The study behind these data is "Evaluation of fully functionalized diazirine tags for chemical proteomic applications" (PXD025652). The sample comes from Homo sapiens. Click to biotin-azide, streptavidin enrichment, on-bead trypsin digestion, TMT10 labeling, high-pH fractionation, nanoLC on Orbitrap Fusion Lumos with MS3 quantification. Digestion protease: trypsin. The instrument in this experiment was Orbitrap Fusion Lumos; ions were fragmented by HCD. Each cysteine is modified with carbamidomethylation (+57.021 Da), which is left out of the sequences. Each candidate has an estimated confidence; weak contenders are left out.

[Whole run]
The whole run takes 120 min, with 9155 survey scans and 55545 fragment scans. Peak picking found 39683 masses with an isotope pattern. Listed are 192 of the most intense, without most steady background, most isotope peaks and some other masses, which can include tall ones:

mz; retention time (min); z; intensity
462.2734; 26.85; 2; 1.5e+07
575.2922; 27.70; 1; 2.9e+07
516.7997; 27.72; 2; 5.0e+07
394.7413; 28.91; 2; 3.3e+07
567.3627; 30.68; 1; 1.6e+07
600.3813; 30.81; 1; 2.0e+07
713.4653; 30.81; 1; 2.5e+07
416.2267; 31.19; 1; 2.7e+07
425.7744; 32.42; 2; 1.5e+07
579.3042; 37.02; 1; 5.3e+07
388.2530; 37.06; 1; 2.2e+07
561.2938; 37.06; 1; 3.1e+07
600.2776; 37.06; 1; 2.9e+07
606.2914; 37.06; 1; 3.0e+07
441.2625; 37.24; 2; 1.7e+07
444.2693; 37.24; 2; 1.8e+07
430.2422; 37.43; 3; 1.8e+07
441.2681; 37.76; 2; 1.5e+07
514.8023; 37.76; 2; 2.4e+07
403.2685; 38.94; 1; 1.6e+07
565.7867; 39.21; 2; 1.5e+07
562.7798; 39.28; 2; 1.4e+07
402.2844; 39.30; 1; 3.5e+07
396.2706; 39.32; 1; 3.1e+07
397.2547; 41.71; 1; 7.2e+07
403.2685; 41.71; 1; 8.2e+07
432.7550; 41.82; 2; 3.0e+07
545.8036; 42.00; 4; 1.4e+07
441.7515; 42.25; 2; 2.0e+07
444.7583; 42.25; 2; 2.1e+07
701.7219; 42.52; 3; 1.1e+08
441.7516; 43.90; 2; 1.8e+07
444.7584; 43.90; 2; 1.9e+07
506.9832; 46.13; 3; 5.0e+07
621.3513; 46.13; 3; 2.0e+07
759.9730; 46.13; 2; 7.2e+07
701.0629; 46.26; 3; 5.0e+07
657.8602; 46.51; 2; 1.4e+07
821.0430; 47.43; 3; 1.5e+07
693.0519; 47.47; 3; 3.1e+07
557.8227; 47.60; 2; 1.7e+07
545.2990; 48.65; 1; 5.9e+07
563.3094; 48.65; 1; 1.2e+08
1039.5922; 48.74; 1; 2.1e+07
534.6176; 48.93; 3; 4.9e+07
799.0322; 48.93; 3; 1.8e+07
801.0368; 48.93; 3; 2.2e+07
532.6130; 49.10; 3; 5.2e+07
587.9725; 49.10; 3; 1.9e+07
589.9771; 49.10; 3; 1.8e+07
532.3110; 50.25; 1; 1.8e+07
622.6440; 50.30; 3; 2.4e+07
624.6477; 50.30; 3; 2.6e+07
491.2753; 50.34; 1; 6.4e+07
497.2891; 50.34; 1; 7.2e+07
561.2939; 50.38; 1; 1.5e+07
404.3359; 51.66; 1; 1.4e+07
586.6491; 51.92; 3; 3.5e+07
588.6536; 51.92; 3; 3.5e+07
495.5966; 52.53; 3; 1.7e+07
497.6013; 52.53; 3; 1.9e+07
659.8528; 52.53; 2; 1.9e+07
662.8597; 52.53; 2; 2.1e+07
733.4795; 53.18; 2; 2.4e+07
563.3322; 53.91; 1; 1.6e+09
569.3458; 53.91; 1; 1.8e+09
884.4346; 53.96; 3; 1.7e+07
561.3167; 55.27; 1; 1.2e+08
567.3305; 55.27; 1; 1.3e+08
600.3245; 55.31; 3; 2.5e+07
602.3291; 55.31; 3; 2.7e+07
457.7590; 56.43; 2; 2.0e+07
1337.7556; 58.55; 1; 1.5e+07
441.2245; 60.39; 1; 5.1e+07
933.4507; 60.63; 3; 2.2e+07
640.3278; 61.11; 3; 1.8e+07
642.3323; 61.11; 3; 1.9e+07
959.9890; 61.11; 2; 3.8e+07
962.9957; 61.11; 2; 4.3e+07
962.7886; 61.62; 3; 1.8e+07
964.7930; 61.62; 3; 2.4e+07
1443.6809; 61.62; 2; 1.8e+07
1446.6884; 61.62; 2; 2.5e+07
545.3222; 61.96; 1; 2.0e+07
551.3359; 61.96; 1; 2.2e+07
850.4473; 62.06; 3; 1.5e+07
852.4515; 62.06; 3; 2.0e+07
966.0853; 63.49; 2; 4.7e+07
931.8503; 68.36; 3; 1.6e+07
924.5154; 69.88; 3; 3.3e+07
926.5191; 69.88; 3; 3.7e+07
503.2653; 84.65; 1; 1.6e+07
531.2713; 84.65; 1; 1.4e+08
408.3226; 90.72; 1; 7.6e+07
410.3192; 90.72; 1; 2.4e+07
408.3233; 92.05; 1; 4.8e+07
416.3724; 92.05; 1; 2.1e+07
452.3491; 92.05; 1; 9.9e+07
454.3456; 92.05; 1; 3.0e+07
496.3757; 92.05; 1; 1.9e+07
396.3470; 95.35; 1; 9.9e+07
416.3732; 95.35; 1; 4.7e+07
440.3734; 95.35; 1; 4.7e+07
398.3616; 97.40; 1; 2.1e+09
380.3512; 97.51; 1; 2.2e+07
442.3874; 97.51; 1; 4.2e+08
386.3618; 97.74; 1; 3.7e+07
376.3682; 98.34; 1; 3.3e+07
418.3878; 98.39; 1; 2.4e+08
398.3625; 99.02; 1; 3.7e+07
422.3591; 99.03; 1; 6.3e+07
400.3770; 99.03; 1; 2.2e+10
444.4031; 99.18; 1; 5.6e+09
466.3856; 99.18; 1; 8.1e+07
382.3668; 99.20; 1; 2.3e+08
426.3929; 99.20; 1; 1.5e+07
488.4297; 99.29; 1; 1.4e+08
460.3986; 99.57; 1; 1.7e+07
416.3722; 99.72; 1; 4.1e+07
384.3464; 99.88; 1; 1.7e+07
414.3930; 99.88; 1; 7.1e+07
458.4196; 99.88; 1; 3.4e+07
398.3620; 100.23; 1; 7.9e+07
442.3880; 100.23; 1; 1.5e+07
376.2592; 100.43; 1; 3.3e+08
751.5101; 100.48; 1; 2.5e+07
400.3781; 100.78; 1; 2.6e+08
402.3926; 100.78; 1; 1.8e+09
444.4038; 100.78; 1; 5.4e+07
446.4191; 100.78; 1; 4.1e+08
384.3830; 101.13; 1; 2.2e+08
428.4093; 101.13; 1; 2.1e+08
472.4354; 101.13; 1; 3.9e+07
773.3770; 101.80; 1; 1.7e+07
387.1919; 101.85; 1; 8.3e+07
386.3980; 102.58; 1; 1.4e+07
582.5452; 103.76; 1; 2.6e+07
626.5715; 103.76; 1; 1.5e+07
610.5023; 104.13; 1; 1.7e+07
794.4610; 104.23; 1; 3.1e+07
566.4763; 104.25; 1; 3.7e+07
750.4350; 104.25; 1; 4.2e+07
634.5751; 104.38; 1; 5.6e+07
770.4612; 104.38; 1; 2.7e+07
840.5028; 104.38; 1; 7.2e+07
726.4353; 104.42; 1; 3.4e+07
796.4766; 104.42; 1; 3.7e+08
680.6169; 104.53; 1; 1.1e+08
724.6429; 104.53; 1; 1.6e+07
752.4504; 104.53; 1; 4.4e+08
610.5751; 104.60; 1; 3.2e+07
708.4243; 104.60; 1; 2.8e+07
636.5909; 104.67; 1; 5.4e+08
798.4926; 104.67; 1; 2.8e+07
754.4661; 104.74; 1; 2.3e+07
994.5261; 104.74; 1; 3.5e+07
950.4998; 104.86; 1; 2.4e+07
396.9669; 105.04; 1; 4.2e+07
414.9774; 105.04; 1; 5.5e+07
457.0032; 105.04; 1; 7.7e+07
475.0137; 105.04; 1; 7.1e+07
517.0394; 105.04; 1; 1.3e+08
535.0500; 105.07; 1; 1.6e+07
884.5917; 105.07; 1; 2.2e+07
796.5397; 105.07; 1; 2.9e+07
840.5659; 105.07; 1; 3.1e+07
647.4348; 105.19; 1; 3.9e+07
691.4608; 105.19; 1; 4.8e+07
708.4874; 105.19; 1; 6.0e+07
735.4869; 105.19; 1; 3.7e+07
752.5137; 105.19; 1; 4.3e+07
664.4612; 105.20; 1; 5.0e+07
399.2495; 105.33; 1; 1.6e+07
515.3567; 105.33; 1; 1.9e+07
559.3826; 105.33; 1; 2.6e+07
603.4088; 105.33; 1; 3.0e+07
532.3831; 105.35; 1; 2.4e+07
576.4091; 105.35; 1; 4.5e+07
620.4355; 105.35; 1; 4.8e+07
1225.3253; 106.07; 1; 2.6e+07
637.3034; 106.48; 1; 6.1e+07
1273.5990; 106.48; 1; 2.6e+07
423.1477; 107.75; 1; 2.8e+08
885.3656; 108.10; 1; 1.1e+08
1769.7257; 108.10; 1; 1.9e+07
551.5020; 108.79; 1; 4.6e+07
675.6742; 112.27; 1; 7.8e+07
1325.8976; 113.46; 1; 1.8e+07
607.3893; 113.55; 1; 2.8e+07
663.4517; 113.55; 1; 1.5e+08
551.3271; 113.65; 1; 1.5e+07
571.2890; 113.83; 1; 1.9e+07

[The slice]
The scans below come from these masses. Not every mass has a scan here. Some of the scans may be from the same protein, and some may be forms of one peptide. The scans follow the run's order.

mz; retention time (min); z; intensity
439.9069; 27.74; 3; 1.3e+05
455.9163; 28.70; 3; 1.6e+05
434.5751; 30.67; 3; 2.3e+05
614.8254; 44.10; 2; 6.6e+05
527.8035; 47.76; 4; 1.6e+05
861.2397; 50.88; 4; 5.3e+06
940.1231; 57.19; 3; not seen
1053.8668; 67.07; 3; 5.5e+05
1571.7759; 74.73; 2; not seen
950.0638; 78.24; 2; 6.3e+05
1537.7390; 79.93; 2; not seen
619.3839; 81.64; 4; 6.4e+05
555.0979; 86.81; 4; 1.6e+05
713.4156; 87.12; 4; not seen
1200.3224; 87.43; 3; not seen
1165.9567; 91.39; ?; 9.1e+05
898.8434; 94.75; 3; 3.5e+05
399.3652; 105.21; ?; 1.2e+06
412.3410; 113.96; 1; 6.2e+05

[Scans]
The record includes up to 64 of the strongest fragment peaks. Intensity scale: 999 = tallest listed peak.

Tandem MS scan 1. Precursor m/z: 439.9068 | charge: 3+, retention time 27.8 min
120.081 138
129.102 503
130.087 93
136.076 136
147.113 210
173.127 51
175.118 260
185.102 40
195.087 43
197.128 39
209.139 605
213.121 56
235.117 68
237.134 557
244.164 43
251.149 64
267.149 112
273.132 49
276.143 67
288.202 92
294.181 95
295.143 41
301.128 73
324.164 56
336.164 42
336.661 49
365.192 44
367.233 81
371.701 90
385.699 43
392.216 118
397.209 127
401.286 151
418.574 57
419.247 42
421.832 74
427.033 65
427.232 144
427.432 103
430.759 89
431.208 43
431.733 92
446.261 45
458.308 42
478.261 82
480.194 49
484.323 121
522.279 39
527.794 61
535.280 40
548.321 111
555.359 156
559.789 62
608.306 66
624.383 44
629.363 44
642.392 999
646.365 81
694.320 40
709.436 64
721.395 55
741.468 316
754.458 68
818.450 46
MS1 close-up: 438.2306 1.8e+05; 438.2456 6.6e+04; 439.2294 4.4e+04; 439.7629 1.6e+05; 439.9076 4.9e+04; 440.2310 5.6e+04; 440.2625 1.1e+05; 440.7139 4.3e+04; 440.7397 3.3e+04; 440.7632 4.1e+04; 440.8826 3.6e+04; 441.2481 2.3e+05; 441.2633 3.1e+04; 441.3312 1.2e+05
Peak identities: y1 +R 175.118, y2 +L 288.202, y3 +L 401.286, y4 +M(ox) 548.321, y7 +GNV 818.450, y8++ +H 478.261, y9++ +Y 559.789, b6++ 336.164, b7++ +V 385.699, y4-CH4SO 484.323, y7-CH4SO 754.458, y8-CH4SO++ 446.261, y9-CH4SO++ 527.794, prec-CH4SO+++ 418.574, imm(Y) 136.076
Likeliest peptide: AKYHGNVM(ox)LLR
Confidence: 90%
Other contenders: none
Looks chimeric with: HVSPLIGR [z=2] - b2 237.134, b3 324.164, y4 458.308, y5 555.359, y6 642.392

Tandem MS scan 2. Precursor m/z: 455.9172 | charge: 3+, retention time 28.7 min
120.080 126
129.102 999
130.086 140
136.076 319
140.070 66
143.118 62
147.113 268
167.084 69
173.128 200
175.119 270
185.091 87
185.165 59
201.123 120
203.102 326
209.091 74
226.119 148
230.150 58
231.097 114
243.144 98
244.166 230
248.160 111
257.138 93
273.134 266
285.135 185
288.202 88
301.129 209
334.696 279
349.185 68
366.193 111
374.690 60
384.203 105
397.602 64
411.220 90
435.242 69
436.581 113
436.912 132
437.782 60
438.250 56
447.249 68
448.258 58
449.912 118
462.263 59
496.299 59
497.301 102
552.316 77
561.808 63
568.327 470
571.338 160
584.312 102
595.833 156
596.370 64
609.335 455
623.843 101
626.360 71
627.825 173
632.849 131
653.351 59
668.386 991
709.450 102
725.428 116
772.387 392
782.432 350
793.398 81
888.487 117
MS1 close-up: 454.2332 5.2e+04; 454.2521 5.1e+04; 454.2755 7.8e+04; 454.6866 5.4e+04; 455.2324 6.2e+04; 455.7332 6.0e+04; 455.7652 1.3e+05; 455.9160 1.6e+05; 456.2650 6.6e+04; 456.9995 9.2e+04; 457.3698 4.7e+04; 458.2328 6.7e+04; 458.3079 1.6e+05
Peak identities: y1 +K 147.113, y2 +T 248.160, y3 +Y 411.220, y10++ 568.327, y11++ +E 632.849, b2 +TE 231.097, y1-H2O 129.102, y1-NH3 130.086, y2-H2O 230.150, y11-H2O++ 623.843, a2 203.102, prec-H2O+++ 449.912, imm(Y) 136.076
Likeliest peptide: TETIRPASVYTK
Confidence: 90%
Other contenders: none

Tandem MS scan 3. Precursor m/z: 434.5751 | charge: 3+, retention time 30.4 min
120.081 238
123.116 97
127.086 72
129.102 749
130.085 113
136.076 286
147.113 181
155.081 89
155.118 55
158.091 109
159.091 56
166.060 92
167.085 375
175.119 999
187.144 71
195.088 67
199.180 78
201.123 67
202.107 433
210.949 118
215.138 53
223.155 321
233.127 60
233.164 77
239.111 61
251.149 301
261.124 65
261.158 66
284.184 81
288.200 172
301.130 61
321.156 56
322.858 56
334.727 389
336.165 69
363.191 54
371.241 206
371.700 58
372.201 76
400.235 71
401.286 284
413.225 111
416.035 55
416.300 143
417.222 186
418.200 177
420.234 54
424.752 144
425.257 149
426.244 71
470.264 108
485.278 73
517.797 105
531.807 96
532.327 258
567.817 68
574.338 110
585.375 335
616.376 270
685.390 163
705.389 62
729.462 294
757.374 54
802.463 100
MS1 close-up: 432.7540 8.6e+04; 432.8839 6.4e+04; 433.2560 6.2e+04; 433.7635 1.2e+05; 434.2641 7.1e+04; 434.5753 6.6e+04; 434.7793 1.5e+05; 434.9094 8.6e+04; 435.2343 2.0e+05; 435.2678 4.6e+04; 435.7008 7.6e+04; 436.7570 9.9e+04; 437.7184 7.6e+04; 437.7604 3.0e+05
Relative to scan 1, the neutral mass is about 16.00 Da lighter. Shared peaks include that scan's b6++, y1, y2 and y3. Shifted by that mass, divided by the ion's charge: scan 1's y4 to 532.327, y7 to 802.463, y8++ to 470.264.
Peak identities: y1 +R 175.119, y2 +L 288.200, y3 +L 401.286, y4 +M 532.327, y7 +GNV 802.463, y8++ +H 470.264, b6++ 336.165, y1-NH3 158.091, imm(Y) 136.076
Likeliest peptide: AKYHGNVMLLR
Confidence: 99%
Other contenders: none

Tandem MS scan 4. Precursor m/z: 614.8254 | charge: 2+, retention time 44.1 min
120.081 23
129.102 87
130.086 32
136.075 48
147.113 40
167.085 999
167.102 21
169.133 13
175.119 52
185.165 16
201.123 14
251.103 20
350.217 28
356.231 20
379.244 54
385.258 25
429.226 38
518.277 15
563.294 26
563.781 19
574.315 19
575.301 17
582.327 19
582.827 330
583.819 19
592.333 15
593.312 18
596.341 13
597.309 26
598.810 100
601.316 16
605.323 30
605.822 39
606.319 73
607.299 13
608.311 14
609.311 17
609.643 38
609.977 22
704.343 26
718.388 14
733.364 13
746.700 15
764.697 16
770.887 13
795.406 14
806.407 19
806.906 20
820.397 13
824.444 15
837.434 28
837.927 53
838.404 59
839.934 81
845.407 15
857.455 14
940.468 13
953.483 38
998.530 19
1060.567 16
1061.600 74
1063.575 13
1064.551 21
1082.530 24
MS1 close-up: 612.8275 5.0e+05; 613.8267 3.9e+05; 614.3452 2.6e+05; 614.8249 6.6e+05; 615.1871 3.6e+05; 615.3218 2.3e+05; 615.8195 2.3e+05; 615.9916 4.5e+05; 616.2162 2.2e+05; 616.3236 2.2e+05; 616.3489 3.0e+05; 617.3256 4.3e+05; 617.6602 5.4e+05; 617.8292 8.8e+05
Peak identities: y1 +K 147.113, y4 +IEE 518.277, b5 597.309, b7 +NI 824.444, b8 +E 953.483, b9 +E 1082.530, y1-H2O 129.102, y1-NH3 130.086, prec-H2O++ 605.822
Likeliest peptide: KEPEINIEEK
Confidence: 40%
Other contenders: none

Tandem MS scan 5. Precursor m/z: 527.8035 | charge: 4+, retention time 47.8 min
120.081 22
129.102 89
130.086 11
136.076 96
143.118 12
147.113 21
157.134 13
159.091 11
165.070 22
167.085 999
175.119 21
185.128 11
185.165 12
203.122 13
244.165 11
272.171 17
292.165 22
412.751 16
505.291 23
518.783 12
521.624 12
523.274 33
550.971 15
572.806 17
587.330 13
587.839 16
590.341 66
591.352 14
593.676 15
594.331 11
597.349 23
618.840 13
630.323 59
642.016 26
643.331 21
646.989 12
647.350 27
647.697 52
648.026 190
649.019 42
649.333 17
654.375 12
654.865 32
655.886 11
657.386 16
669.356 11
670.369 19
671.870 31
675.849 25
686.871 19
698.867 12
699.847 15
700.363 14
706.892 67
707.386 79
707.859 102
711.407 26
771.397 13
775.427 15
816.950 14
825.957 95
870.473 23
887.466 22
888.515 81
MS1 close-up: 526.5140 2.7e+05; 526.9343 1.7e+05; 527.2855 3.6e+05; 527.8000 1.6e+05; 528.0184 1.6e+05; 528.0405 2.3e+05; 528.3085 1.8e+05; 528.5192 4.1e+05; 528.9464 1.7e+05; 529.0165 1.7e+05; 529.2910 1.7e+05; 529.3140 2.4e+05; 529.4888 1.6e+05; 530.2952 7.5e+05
Peak identities: nothing assigned
Likeliest peptide: none found

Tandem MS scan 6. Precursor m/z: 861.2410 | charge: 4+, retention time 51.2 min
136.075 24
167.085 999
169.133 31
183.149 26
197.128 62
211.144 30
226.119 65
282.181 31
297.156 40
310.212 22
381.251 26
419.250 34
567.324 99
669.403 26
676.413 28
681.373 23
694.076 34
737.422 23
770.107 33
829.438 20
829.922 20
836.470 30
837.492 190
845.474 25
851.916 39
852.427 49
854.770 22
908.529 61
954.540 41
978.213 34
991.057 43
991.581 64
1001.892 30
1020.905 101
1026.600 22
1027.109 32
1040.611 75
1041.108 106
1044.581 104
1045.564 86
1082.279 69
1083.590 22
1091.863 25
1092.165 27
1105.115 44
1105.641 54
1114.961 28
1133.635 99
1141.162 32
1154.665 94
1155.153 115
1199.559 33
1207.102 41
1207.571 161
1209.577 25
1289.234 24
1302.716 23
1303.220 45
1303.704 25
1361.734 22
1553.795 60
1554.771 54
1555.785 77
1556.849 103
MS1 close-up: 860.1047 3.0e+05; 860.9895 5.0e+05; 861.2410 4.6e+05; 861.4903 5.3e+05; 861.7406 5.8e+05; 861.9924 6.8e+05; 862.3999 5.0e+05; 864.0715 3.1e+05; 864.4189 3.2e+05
Peak identities: nothing assigned
Likeliest peptide: unidentified

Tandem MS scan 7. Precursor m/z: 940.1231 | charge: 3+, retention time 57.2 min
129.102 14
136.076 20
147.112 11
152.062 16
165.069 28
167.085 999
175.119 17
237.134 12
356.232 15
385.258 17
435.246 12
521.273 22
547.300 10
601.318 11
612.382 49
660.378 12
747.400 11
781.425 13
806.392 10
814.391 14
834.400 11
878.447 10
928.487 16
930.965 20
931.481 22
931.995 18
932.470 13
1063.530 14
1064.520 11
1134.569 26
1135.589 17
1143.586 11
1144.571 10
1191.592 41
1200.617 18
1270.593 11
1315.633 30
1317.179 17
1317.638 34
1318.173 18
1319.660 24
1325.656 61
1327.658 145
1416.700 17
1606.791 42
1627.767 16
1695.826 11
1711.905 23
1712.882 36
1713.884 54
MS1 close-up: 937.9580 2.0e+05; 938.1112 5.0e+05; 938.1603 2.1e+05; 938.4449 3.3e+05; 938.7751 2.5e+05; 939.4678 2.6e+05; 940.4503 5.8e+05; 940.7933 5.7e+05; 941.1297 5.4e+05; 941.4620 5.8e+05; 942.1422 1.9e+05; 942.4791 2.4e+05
Peak identities: y1 +K 147.112, y4 +CTI 521.273, y6 +FI 781.425, y7 +F 928.487, y9 +SQ 1143.586, y10 +G 1200.617, y11 +N(deam) 1315.633, y14 +PNT 1627.767, y14++ 814.391, b2 +HV 237.134, b6 547.300, b7 +L 660.378, b9 +SM 878.447, b11 +AN 1063.530, b12 +A 1134.569, b13 +G 1191.592, y1-H2O 129.102, y15-NH3++ 834.400, b10-H2O 931.481
Likeliest peptide: HVGPGVLSMANAGPNTN(deam)GSQFFICTIK
Confidence: 95%
Other contenders: none

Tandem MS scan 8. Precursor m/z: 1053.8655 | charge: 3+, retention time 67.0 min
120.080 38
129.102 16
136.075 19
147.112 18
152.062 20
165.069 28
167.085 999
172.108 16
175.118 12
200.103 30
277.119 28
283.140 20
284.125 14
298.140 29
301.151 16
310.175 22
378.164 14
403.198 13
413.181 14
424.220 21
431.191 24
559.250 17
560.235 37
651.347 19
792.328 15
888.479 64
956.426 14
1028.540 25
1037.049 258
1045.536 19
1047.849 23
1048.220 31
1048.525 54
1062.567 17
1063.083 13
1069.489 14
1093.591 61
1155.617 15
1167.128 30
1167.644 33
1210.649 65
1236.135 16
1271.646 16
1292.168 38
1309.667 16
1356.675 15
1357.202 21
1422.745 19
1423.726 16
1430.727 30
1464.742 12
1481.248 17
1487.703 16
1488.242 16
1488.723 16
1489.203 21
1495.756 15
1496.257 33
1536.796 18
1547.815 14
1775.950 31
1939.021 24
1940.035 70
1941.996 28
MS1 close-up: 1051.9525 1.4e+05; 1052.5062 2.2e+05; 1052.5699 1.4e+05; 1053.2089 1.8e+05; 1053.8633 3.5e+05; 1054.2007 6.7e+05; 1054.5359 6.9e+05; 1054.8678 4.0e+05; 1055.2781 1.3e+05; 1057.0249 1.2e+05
Peak identities: y1 +K 147.112, y2 +Y 310.175, y3 +N 424.220, y5 +NL 651.347, y16 1775.950, y16++ 888.479, y19++ +PAE 1037.049, y20++ +I 1093.591, y21++ +F 1167.128, y22++ +S 1210.649, y23++ +Y 1292.168, y24++ +E 1356.675, b2 +QA 200.103, b3 +T 301.151, y1-H2O 129.102, y19-NH3++ 1028.540, b3-H2O 283.140, b3-NH3 284.125, b4-NH3 431.191, b5-H2O 559.250, b5-NH3 560.235, b8-H2O 956.426, b9-H2O 1069.489, a2 172.108, prec-H2O+++ 1047.849, int. PAE 298.140, int. TFE 378.164, imm(F) 120.080, imm(Y) 136.075
Likeliest peptide: QATFEYSFIPAEPMGGRPFGLVINLNYK
Confidence: 90%
Other contenders: none

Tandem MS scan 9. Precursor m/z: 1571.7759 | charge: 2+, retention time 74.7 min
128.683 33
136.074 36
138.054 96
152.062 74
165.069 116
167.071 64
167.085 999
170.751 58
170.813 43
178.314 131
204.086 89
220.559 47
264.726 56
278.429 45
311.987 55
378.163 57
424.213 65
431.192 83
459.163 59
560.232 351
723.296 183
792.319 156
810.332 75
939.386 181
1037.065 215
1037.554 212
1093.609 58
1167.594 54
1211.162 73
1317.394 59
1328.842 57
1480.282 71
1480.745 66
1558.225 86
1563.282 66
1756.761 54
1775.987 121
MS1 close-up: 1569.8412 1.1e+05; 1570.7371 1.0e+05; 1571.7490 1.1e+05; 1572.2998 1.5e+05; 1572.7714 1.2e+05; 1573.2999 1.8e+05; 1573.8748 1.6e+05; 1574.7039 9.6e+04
Relative to scan 8, the neutral mass is about 17.04 Da lighter. Shared peaks include that scan's y3, y16, y19++ and y20++.
Peak identities: y3 +NYK 424.213, y16 1775.987, y19++ +PAE 1037.065, y20++ +I 1093.609, y26++ 1480.745, b4 431.192, b5 +E 560.232, b6 +Y 723.296, b7 +S 810.332, b2-H2O 165.069, b7-H2O 792.319, b8-H2O 939.386, prec-NH3++ 1563.282, int. TFE 378.163, imm(Y) 136.074
Likeliest peptide: (pyro)-QATFEYSFIPAEPMGGRPFGLVINLNYK
Confidence: 90%
Other contenders: none

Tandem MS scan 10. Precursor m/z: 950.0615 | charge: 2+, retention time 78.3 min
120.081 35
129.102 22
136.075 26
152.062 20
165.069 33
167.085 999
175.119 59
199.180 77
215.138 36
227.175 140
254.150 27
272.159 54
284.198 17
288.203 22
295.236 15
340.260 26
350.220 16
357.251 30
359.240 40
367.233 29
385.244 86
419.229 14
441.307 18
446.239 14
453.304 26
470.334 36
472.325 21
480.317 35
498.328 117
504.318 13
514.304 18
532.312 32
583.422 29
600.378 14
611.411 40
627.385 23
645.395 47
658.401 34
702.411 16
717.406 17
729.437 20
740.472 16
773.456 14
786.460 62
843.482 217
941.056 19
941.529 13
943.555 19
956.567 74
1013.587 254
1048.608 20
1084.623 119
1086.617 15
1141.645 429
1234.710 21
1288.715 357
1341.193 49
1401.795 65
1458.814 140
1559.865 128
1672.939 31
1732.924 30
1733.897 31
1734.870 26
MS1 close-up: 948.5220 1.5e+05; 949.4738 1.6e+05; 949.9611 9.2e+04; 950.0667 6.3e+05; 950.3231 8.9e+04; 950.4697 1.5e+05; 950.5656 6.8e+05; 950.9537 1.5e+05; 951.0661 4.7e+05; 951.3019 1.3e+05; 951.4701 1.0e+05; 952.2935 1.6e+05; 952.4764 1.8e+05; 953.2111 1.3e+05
Peak identities: y1 +R 175.119, y2 +L 288.203, y3 +A 359.240, y4 +L 472.325, y5 +W 658.401, y6 +A 729.437, y7 +G 786.460, y8 +G 843.482, y9 +L 956.567, y10 +G 1013.587, y11 +A 1084.623, y12 +G 1141.645, y13 +F 1288.715, y14 +L 1401.795, y15 +G 1458.814, y16 +T 1559.865, y17 +I 1672.939, b2 +LL 227.175, b3 +I 340.260, b4 +T 441.307, b5 +G 498.328, b6 +L 611.411, b10 943.555, b5-H2O 480.317, b7-H2O 740.472, a2 199.180, a5 470.334, prec-H2O++ 941.056, int. IT 215.138, int. ITG-H2O 254.150, int. ITG 272.159, int. LITG 385.244, int. TGLF 419.229, imm(F) 120.081
Likeliest peptide: LLITGLFGAGLGGAWLALR
Confidence: 99%
Other contenders: none

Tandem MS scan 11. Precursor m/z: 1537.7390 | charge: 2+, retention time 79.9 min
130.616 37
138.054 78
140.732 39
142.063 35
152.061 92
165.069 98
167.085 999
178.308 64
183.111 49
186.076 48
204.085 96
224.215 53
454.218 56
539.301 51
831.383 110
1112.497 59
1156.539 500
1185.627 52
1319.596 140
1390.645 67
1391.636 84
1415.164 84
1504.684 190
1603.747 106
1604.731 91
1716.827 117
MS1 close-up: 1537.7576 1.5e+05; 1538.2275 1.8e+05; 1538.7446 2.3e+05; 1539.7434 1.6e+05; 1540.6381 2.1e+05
Peak identities: y6 831.383, y9 +PLD 1156.539, y10 +Y 1319.596, y11 +A 1390.645, y12 +N 1504.684, y13 +V 1603.747, y14 +L 1716.827, y11 13C 1391.636
Likeliest peptide: FVPSSLSWYGAYLVNAYPLDMSQYFR
Confidence: 90%
Other contenders: none

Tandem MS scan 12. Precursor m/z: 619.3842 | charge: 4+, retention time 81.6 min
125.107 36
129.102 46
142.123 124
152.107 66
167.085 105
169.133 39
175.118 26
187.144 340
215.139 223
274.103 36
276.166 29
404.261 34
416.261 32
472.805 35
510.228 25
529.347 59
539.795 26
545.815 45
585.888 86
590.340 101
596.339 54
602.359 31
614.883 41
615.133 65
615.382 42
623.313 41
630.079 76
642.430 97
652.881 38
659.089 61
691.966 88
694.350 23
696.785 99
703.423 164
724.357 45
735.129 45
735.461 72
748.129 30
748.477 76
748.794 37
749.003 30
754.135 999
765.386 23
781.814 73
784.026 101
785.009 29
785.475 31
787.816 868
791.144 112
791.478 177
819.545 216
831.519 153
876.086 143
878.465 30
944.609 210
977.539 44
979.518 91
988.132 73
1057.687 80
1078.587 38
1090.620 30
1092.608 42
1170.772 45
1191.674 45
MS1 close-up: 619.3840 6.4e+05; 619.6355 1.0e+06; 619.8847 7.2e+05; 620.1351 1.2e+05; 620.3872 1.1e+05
Peak identities: y1 +R 175.118, y2 +T 276.166, y3 +K 404.261, y4 +W 590.340, y5 +I 703.423, y6 +K 831.519, y6++ 416.261, y7 +L 944.609, y7++ 472.805, y8 +L 1057.687, y8++ 529.347, y9 +L 1170.772, y9++ 585.888, y10++ +I 642.430, y11++ +V 691.966, y13++ +AI 784.026, y14++ +A 819.545, y15++ +L 876.086, y16+++ +H 630.079, y17++ +S 988.132, y17+++ 659.089, y18+++ +L 696.785, y19+++ +D 735.129, y20+++ +G 754.135, y21+++ +T 787.816, b2 +LT 215.139, b7 724.357, b10 +LAA 979.518, b11 +I 1092.608, b12 +V 1191.674, b12++ 596.339, b13++ +I 652.881, a2 187.144, prec-H2O++++ 614.883, prec-NH3++++ 615.133, int. TGD 274.103, prec-NH3++++ 13C 615.382, y19+++ 13C 735.461
Likeliest peptide: LTGDLSHLAAIVILLLKIWKTR
Confidence: 99%
Other contenders: none

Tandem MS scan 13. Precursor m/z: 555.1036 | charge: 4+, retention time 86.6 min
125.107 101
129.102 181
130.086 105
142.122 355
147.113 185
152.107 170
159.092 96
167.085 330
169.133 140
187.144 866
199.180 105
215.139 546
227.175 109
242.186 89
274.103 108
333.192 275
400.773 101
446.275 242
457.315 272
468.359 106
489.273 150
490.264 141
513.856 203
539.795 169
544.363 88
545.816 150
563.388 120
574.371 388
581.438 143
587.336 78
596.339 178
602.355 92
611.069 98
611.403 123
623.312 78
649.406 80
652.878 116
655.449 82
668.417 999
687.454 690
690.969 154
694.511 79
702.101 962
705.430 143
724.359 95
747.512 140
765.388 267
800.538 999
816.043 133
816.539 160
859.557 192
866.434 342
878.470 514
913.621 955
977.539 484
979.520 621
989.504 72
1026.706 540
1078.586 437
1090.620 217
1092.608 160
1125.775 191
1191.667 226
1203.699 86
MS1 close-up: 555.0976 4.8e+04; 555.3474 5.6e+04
Against scan 12, this peptide measures about 257.12 Da lighter. Recurring here: that scan's b2, b7, b10, b11, b12, b12++ and b13++. Moved by the same mass, divided by the ion's charge: scan 12's y9++ to 457.315 (y7++ here), y13++ to 655.449 (y11++ here), y14++ to 690.969 (y12++ here), y15++ to 747.512 (y13++ here), y16+++ to 544.363 (y14+++ here).
Peak identities: y1 +K 147.113, y2 +W 333.192, y3 +I 446.275, y4 +K 574.371, y5 +L 687.454, y6 +L 800.538, y6++ 400.773, y7 +L 913.621, y7++ 457.315, y8 +I 1026.706, y8++ 513.856, y9 +V 1125.775, y9++ 563.388, y11++ +AI 655.449, y12++ +A 690.969, y13++ +L 747.512, y14++ +H 816.043, y14+++ 544.363, y15++ +S 859.557, y16+++ +L 611.069, y17+++ +D 649.406, y18+++ +G 668.417, y19+++ +T 702.101, b2 +LT 215.139, b7 724.359, b10 +LAA 979.520, b10++ 490.264, b11 +I 1092.608, b12 +V 1191.667, b12++ 596.339, b13++ +I 652.878, y1-H2O 129.102, y1-NH3 130.086, b12-H2O++ 587.336, a2 187.144, int. IL-CO 199.180, int. IL 227.175, int. LK 242.186, int. TGD 274.103, imm(W) 159.092, y16+++ 13C 611.403, y14++ 13C 816.539
Likeliest peptide: LTGDLSHLAAIVILLLKIWK
Confidence: 90%
Other contenders: none

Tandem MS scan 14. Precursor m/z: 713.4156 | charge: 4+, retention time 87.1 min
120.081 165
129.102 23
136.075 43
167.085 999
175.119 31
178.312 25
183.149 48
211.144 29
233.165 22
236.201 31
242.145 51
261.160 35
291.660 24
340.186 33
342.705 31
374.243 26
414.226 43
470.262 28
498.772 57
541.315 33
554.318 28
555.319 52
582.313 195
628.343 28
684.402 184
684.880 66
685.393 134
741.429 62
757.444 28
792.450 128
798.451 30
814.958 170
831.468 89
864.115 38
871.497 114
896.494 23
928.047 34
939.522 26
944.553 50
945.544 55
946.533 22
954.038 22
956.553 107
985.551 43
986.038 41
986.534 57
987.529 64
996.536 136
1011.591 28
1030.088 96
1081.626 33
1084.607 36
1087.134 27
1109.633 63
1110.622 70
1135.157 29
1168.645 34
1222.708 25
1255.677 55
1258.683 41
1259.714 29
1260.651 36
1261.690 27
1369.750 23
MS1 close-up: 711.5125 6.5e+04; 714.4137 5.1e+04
Peak identities: y1 +R 175.119, y6 684.402, y6++ 342.705, y7 +F 831.468, y8 +L 944.553, y9 +H 1081.626, y9++ 541.315, y10 +S 1168.645, y11 +S 1255.677, y11++ 628.343, y12++ +L 684.880, y13++ +L 741.429, y14++ +F 814.958, y15++ +L 871.497, y16++ +L 928.047, y17++ +G 956.553, y18++ +F 1030.088, y20++ +PL 1135.157, b3 +RAW 414.226, b5 +PA 582.313, b5++ 291.660, b6++ +P 340.186, b7 +L 792.450, b8 +F 939.522, b8++ 470.262, b9 +G 996.536, b9++ 498.772, b10 +L 1109.633, b10++ 555.319, b11 +L 1222.708, b12++ +F 685.393, b17++ 954.038, a5 554.318, int. PL-CO 183.149, int. PL 211.144, int. LF-CO 233.165, int. LF 261.160, int. LLF 374.243, imm(F) 120.081
Likeliest peptide: RAWPAPLFGLLFLLSSHLFPLEAVR
Confidence: 90%
Other contenders: none

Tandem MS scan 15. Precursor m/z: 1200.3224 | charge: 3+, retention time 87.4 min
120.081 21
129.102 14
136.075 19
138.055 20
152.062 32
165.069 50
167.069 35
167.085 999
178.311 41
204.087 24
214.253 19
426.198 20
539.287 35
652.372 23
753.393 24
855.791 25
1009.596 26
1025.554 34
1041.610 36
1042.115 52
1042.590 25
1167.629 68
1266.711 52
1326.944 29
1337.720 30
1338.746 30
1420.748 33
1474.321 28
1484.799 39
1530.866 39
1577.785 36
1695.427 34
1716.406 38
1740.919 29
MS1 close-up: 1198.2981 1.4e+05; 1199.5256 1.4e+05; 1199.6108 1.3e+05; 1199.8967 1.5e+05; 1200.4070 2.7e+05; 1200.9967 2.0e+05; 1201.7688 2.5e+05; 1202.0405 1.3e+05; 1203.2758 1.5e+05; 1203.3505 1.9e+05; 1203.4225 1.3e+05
Peak identities: y8 1025.554, y10 +AA 1167.629, y11 +V 1266.711, y12 +A 1337.720, y13 +F 1484.799, b5 539.287, b6 +L 652.372, imm(F) 120.081, imm(Y) 136.075
Likeliest peptide: LPEAQLSTVEYISVAALSKIFAVAATYPYQVVR selected as M+1
Confidence: 60%
Other contenders: none

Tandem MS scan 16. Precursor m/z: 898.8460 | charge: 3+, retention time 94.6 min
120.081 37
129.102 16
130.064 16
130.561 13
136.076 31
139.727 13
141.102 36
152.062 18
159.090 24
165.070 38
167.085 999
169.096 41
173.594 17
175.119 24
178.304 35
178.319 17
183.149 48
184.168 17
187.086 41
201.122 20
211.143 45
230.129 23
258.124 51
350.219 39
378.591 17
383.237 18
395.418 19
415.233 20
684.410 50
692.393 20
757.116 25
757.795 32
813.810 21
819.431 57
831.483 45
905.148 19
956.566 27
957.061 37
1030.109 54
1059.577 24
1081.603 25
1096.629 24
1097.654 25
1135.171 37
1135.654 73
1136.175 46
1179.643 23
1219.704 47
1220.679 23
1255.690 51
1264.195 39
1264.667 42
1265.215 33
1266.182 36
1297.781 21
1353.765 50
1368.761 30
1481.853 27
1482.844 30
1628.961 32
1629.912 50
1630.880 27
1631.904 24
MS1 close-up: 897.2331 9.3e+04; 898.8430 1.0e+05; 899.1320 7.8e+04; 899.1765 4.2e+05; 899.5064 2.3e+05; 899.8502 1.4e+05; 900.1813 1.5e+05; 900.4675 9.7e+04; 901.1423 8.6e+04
Relative to scan 14, this peptide measures about 156.12 Da lighter. Recurring here: scan 14's y1, y6, y7, y9, y11, y17++, y18++ and y20++.
Peak identities: y1 +R 175.119, y6 684.410, y7 +F 831.483, y9 +HL 1081.603, y11 +SS 1255.690, y12 +L 1368.761, y13 +L 1481.853, y14 +F 1628.961, y17++ +GLL 956.566, y18++ +F 1030.109, y20++ +PL 1135.171, b2 +AW 258.124, a2 230.129, imm(F) 120.081, imm(W) 159.090, y17++ 13C 957.061, y13 13C 1482.844
Likeliest peptide: AWPAPLFGLLFLLSSHLFPLEAVR
Confidence: 90%
Other contenders: none

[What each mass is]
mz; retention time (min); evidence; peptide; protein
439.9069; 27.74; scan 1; AKYHGNVM(ox)LLR; FASN
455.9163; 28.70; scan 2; TETIRPASVYTK; CPT2
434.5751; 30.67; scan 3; AKYHGNVMLLR; FASN
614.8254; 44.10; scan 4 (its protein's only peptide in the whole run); KEPEINIEEK (only a guess); PCDH20, if the peptide is right (rests on one peptide)
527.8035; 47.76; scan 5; not assigned; -
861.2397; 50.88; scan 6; not assigned; -
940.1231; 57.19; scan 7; HVGPGVLSMANAGPNTN(deam)GSQFFICTIK; PPIF
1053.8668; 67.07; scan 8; QATFEYSFIPAEPMGGRPFGLVINLNYK; SSR1
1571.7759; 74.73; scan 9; (pyro)-QATFEYSFIPAEPMGGRPFGLVINLNYK; SSR1
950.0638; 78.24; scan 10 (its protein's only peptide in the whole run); LLITGLFGAGLGGAWLALR; SCO2 (rests on one peptide)
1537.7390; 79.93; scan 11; FVPSSLSWYGAYLVNAYPLDMSQYFR; CPT2
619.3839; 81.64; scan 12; LTGDLSHLAAIVILLLKIWKTR; KDELR2
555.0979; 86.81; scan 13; LTGDLSHLAAIVILLLKIWK; KDELR2
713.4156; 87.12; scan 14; RAWPAPLFGLLFLLSSHLFPLEAVR; MBOAT7
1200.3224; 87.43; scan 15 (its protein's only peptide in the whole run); LPEAQLSTVEYISVAALSKIFAVAATYPYQVVR selected as M+1 (uncertain); SLC25A32, if the peptide is right (rests on one peptide)
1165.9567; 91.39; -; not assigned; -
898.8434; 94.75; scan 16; AWPAPLFGLLFLLSSHLFPLEAVR; MBOAT7
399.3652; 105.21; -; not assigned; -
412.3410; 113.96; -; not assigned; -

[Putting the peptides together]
- Scans 2 and 11: 2 peptides of Carnitine O-palmitoyltransferase 2, mitochondrial (CPT2, P23786). These scans cover residues 194-219 and 499-510 of its 658 residues.
- Scans 12 and 13: 2 peptides of ER lumen protein-retaining receptor 2 (KDELR2, P33947). These scans cover residues 6-27 of its 212 residues.
- Scans 14 and 16: 2 peptides of Membrane-bound acylglycerophosphatidylinositol O-acyltransferase MBOAT7 (MBOAT7, Q96N66). These scans cover residues 194-218 of its 472 residues.